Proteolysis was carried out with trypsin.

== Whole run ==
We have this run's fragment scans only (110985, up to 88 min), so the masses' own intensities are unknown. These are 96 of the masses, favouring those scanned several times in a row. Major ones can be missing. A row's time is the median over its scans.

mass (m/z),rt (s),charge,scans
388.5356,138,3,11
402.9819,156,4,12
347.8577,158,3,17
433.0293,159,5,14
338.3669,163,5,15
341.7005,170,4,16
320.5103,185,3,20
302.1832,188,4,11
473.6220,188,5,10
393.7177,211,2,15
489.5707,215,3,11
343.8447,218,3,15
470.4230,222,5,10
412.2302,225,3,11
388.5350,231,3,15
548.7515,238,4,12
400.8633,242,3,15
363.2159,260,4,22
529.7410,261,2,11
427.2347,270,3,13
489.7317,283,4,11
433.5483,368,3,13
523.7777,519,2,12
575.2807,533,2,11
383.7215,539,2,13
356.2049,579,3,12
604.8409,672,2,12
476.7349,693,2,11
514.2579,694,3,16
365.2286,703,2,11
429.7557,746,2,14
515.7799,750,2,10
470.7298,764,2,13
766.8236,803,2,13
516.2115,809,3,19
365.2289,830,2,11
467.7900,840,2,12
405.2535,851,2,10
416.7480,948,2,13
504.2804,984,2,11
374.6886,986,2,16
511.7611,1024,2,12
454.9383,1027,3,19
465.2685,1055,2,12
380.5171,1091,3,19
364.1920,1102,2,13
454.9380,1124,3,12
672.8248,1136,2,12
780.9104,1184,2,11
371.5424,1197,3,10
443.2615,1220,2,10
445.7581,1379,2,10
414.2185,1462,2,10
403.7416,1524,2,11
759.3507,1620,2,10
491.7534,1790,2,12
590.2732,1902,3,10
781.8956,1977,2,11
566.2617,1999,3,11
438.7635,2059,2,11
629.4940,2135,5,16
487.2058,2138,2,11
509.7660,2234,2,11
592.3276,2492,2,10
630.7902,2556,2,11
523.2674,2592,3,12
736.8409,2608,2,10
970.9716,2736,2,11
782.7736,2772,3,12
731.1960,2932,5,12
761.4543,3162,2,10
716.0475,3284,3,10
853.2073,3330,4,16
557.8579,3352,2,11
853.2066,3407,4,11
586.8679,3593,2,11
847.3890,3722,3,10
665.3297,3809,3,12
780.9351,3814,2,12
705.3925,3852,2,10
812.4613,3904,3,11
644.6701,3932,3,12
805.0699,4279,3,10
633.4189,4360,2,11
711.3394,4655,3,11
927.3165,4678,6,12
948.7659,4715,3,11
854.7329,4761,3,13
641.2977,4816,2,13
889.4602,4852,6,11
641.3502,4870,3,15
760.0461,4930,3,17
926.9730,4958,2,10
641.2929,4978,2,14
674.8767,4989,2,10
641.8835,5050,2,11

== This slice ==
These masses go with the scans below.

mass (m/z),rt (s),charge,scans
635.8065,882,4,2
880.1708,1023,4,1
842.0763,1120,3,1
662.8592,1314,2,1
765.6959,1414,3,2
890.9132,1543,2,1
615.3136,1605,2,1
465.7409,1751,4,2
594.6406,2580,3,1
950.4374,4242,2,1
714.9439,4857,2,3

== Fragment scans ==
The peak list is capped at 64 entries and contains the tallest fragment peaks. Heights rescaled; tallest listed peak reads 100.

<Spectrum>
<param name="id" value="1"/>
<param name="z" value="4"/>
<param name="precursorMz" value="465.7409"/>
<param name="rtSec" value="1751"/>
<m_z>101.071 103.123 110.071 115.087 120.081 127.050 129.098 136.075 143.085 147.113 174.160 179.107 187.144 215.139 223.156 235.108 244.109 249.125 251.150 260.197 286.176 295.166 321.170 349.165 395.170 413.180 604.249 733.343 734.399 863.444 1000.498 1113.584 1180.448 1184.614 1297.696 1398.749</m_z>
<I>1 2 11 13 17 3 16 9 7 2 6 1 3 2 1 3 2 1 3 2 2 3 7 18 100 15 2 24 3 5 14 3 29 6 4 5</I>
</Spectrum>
Sequence: AAGDFTIAIHEAEHHIK (99%)
Matched peaks:
147.113  y1
260.197  y2
734.399  y6
863.444  y7
1000.498  y8
1113.584  y9
1184.614  y10
1297.696  y11
1398.749  y12
115.087  a2
286.176  int(TIA)
110.071  imm(H)
120.081  imm(F)

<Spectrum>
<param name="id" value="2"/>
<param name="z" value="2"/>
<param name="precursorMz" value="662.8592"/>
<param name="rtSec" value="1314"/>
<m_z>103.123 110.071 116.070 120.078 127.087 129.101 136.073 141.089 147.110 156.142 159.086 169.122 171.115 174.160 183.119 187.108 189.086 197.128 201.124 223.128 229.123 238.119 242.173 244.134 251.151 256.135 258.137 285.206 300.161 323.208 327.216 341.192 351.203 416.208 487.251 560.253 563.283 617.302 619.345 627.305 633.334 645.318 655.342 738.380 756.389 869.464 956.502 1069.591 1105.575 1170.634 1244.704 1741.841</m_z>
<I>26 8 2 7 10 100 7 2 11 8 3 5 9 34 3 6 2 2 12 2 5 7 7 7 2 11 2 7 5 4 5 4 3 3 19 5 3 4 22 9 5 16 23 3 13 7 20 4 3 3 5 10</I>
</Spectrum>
Sequence: GPTISLTPAPNEK (99%)
Matched peaks:
487.251  y4
655.342  y6
756.389  y7
869.464  y8
956.502  y9
1069.591  y10
1170.634  y11
129.101  y1-H2O
738.380  y7-H2O
238.119  b3-H2O
351.203  b4-H2O
127.087  a2

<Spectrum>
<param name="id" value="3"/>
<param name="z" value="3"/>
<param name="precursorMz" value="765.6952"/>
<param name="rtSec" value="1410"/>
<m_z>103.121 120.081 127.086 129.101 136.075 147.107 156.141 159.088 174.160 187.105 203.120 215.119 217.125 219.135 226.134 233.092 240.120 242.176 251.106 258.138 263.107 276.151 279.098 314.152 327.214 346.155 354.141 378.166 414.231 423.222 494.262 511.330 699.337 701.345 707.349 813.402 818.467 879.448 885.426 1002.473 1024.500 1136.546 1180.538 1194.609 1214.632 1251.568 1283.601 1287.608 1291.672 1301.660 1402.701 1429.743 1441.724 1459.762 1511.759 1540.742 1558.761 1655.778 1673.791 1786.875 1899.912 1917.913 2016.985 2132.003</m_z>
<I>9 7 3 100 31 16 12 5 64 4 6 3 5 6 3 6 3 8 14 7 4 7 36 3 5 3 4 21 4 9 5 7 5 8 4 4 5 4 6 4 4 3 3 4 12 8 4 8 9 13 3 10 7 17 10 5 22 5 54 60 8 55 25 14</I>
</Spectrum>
Sequence: YDVMIDEQSPRPNQQAFEK (99%)
Matched peaks:
276.151  y2
423.222  y3
494.262  y4
1214.632  y10
1301.660  y11
1558.761  y13
1786.875  y15
1917.913  y16
2016.985  y17
2132.003  y18
279.098  b2
378.166  b3
129.101  y1-H2O
1540.742  y13-H2O
885.426  y15-NH3++
1899.912  y16-H2O
251.106  a2
120.081  imm(F)
136.075  imm(Y)

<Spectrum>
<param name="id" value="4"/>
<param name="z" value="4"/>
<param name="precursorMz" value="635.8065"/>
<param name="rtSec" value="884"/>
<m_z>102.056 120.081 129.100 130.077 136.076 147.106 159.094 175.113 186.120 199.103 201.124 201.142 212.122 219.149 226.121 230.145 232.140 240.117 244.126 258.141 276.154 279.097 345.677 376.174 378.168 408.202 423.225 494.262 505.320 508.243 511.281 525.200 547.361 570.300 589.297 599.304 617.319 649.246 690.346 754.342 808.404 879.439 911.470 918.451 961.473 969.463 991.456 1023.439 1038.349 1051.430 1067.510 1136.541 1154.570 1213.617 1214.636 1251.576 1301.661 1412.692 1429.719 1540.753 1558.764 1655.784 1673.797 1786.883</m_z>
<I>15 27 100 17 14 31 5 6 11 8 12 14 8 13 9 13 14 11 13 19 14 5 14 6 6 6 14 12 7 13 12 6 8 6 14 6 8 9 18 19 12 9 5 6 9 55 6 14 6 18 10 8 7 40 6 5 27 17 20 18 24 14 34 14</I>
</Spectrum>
Compared with scan 3, the neutral mass is about 245.13 Da heavier. The peaks in common include scan 3's y2, y3, y4, y10, y11, y13 and y15.
Sequence: TKYDVM[Oxidation]IDEQSPRPNQQAFEK (99%)
Matched peaks:
276.154  y2
423.225  y3
494.262  y4
961.473  y8
1214.636  y10
1301.661  y11
1429.719  y12
1558.764  y13
1673.797  y14
1786.883  y15
508.243  b4
754.342  b6
258.141  y2-H2O
599.304  y10-NH3++
1412.692  y12-NH3
1540.753  y13-H2O
1655.784  y14-H2O
589.297  b5-H2O
690.346  b6-CH4SO
378.168  int(YDV)
525.200  int(YDVM[Oxidation])
102.056  imm(E)
120.081  imm(F)
136.076  imm(Y)

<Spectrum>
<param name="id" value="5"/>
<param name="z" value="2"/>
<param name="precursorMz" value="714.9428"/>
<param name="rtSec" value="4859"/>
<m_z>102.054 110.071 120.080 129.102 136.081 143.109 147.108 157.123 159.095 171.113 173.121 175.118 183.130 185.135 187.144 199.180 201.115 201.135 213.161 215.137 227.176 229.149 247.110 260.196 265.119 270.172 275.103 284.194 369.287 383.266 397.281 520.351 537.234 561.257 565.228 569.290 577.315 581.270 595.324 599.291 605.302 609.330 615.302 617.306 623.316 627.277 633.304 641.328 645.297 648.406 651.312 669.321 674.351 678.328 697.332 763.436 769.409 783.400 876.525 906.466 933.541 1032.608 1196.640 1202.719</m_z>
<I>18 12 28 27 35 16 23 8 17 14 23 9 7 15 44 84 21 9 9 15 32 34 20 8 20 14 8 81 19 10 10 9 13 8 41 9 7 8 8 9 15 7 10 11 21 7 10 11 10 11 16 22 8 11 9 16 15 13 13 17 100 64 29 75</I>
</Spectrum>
Sequence: IIGLVGIDQFLLK (99%)
Matched peaks:
260.196  y2
520.351  y4
648.406  y5
763.436  y6
876.525  y7
933.541  y8
1032.608  y9
1202.719  y11
227.176  b2
284.194  b3
397.281  b4
129.102  y1-H2O
199.180  a2
369.287  a4
171.113  int(IG)
213.161  int(LV)
383.266  int(IGLV)
120.080  imm(F)

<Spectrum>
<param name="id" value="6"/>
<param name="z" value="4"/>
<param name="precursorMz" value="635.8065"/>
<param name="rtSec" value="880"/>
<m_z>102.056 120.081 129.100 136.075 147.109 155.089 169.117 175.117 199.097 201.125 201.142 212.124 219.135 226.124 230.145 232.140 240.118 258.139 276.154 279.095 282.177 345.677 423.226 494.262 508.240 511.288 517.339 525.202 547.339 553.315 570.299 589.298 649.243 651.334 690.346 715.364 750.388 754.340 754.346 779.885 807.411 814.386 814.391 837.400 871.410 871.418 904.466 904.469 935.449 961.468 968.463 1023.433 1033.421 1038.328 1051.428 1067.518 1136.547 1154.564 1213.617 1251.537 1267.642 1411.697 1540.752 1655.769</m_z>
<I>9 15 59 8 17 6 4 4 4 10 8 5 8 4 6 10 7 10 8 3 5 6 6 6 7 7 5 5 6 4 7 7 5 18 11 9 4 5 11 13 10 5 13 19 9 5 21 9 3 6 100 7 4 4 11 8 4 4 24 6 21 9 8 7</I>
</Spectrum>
The same precursor as scan 4 and at about the same time. Shared peaks include that scan's b4, b6, y2, y3, y4 and y8.
Sequence: TKYDVM[Oxidation]IDEQSPRPNQQAFEK (99%)
Matched peaks:
276.154  y2
423.226  y3
494.262  y4
961.468  y8
651.334  y11++
715.364  y12++
779.885  y13++
837.400  y14++
508.240  b4
754.346  b6
1411.697  y12-H2O
1540.752  y13-H2O
1655.769  y14-H2O
589.298  b5-H2O
690.346  b6-CH4SO
525.202  int(YDVM[Oxidation])
102.056  imm(E)
120.081  imm(F)
136.075  imm(Y)

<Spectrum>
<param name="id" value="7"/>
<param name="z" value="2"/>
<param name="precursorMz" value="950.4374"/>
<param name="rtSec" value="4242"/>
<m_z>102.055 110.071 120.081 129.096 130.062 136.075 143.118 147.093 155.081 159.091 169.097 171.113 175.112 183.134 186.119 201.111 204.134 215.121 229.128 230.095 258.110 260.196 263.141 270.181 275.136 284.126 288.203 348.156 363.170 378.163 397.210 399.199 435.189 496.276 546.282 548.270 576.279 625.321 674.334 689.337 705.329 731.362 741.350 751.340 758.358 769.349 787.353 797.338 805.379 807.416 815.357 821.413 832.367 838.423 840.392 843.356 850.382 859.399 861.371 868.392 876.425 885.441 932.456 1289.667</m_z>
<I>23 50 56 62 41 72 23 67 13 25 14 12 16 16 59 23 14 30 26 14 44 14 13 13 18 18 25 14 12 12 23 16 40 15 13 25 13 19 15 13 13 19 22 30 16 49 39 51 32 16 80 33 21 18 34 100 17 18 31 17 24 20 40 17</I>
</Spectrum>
Sequence: DVYGIAWASNWQYAQQ (70%)
Matched peaks:
275.136  y2
378.163  b3
435.189  b4
548.270  b5
805.379  b7
876.425  b8
258.110  y2-NH3
136.075  imm(Y)
159.091  imm(W)

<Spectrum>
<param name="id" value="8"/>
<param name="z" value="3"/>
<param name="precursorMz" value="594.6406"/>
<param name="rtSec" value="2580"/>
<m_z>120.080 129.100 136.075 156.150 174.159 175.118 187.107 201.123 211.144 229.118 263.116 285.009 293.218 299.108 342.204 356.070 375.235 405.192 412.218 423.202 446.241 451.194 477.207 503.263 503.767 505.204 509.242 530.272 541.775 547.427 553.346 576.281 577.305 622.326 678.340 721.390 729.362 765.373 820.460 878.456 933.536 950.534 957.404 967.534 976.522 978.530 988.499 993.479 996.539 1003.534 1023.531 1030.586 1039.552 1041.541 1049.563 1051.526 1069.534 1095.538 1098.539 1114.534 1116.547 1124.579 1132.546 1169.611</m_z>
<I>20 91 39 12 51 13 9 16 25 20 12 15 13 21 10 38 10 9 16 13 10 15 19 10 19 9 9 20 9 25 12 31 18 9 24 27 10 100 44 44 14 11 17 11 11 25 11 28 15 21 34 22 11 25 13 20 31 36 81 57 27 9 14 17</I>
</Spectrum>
Sequence: AGYSLPSNIISTSDVTR as its M+1 isotope (90%)
Matched peaks:
175.118  y1
375.235  y3
678.340  y6
765.373  y7
878.456  y8
136.075  imm(Y)

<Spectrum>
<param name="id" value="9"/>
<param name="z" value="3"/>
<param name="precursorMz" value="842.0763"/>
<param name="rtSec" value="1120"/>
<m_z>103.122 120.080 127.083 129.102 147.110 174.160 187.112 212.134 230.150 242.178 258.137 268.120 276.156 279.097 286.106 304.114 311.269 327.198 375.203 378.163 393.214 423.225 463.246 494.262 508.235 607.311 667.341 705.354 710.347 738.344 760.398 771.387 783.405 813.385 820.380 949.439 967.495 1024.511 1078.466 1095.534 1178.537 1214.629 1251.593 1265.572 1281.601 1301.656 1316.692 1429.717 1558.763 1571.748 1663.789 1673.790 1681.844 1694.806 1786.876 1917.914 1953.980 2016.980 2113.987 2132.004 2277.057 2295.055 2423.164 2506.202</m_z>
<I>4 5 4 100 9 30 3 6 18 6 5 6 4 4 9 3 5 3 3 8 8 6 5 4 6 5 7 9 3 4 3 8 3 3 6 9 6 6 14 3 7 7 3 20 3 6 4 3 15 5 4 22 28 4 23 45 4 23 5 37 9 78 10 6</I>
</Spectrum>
Against scan 4, the neutral mass is about 15.99 Da lighter. Shared peaks include scan 4's y3, y4, y10, y11, y12, y13, y14 and y15. Moved by the same mass: scan 4's b6 to 738.344.
Sequence: TKYDVMIDEQSPRPNQQAFEK (99%)
Matched peaks:
147.110  y1
276.156  y2
423.225  y3
494.262  y4
1214.629  y10
1301.656  y11
1429.717  y12
1558.763  y13
1673.790  y14
1786.876  y15
1917.914  y16
2016.980  y17
2132.004  y18
2295.055  y19
2423.164  y20
230.150  b2
393.214  b3
508.235  b4
607.311  b5
738.344  b6
129.102  y1-H2O
2113.987  y18-H2O
2277.057  y19-H2O
375.203  b3-H2O
949.439  b8-NH3
1078.466  b9-NH3
279.097  int(YD)
378.163  int(YDV)
120.080  imm(F)

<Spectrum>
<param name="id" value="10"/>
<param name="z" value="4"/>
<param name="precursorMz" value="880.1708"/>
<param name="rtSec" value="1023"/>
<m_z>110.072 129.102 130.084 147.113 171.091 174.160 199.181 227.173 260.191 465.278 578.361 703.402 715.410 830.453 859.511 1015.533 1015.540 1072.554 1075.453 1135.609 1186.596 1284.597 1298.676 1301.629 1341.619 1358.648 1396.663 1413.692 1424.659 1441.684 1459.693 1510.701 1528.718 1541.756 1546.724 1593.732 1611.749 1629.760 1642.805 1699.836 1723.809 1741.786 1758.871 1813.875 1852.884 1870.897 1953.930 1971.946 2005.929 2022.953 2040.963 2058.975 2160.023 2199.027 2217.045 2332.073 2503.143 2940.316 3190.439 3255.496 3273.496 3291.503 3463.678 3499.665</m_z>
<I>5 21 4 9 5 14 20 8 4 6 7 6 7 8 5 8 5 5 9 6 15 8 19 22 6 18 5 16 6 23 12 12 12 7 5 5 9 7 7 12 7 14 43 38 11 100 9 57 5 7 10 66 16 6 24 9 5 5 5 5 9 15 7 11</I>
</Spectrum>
Sequence: LITHIHDGQGNDGTSTGGGGTQDYFQ[Deamidated]RPTSGTLK (95%)
Matched peaks:
147.113  y1
703.402  y7
859.511  y8
1135.609  y10
1298.676  y11
1413.692  y12
1541.756  y13
1642.805  y14
1699.836  y15
1813.875  y17
1870.897  y18
1971.946  y19
2058.975  y20
2160.023  y21
2217.045  y22
2332.073  y23
2503.143  y25
2940.316  y29
3190.439  y31
3291.503  y32
227.173  b2
465.278  b4
578.361  b5
830.453  b7
1015.533  b9
1072.554  b10
1186.596  b11
1301.629  b12
1358.648  b13
1459.693  b14
1546.724  b15
1629.760  b32++
129.102  y1-H2O
130.084  y1-NH3
1396.663  y12-NH3
1852.884  y18-H2O
1953.930  y19-H2O
2040.963  y20-H2O
2199.027  y22-H2O
3273.496  y32-H2O
1284.597  b12-NH3
1341.619  b13-NH3
1441.684  b14-H2O
1528.718  b15-H2O
199.181  a2
110.072  imm(H)

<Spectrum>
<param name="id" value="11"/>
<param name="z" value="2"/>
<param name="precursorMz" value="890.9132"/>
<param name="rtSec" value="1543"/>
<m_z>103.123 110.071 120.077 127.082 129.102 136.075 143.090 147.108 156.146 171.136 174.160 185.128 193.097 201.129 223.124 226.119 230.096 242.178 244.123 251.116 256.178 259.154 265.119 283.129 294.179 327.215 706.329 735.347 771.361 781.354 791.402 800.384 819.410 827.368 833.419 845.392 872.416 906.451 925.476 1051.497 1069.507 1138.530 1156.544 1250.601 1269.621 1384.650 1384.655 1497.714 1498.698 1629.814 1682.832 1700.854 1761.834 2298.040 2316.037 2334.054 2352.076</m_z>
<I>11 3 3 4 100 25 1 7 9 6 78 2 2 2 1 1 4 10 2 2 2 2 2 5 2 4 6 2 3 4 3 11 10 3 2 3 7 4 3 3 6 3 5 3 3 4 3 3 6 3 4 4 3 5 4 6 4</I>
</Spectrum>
Sequence: GPSQAQHISYSLDGGYT (99%)
Matched peaks:
283.129  y2
706.329  b7
819.410  b8
906.451  b9
1069.507  b10
1156.544  b11
1269.621  b12
1384.650  b13
1498.698  b15
265.119  y2-H2O
1051.497  b10-H2O
1138.530  b11-H2O
110.071  imm(H)
136.075  imm(Y)

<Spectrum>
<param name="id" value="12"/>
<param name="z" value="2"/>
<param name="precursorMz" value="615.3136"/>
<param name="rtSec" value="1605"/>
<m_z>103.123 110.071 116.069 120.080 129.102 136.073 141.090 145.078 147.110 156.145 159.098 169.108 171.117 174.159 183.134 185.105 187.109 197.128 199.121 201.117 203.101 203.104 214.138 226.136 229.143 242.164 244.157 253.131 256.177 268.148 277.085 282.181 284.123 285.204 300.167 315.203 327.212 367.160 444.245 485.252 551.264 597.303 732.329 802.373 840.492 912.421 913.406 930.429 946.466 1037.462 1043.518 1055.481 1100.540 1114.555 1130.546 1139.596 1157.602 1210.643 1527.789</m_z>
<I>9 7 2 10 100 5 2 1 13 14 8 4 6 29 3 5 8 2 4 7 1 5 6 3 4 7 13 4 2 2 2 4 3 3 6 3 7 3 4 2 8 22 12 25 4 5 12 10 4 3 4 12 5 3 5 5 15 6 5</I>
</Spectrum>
Sequence: VSIQWGDEAPK (99%)
Matched peaks:
147.110  y1
315.203  y3
444.245  y4
802.373  y7
930.429  y8
1043.518  y9
1130.546  y10
187.109  b2
129.102  y1-H2O
912.421  y8-H2O
913.406  y8-NH3
282.181  b3-H2O
597.303  b5-NH3
485.252  int(IQWG)

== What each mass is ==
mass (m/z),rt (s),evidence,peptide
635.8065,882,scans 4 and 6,TKYDVM[Oxidation]IDEQSPRPNQQAFEK
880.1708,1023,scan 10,LITHIHDGQGNDGTSTGGGGTQDYFQ[Deamidated]RPTSGTLK
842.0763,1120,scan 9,TKYDVMIDEQSPRPNQQAFEK
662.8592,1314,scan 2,GPTISLTPAPNEK
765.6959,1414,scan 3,YDVMIDEQSPRPNQQAFEK
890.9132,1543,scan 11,GPSQAQHISYSLDGGYT
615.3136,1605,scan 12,VSIQWGDEAPK
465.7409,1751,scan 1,AAGDFTIAIHEAEHHIK
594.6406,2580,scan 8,AGYSLPSNIISTSDVTR as its M+1 isotope
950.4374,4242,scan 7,DVYGIAWASNWQYAQQ (uncertain)
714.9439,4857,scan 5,IIGLVGIDQFLLK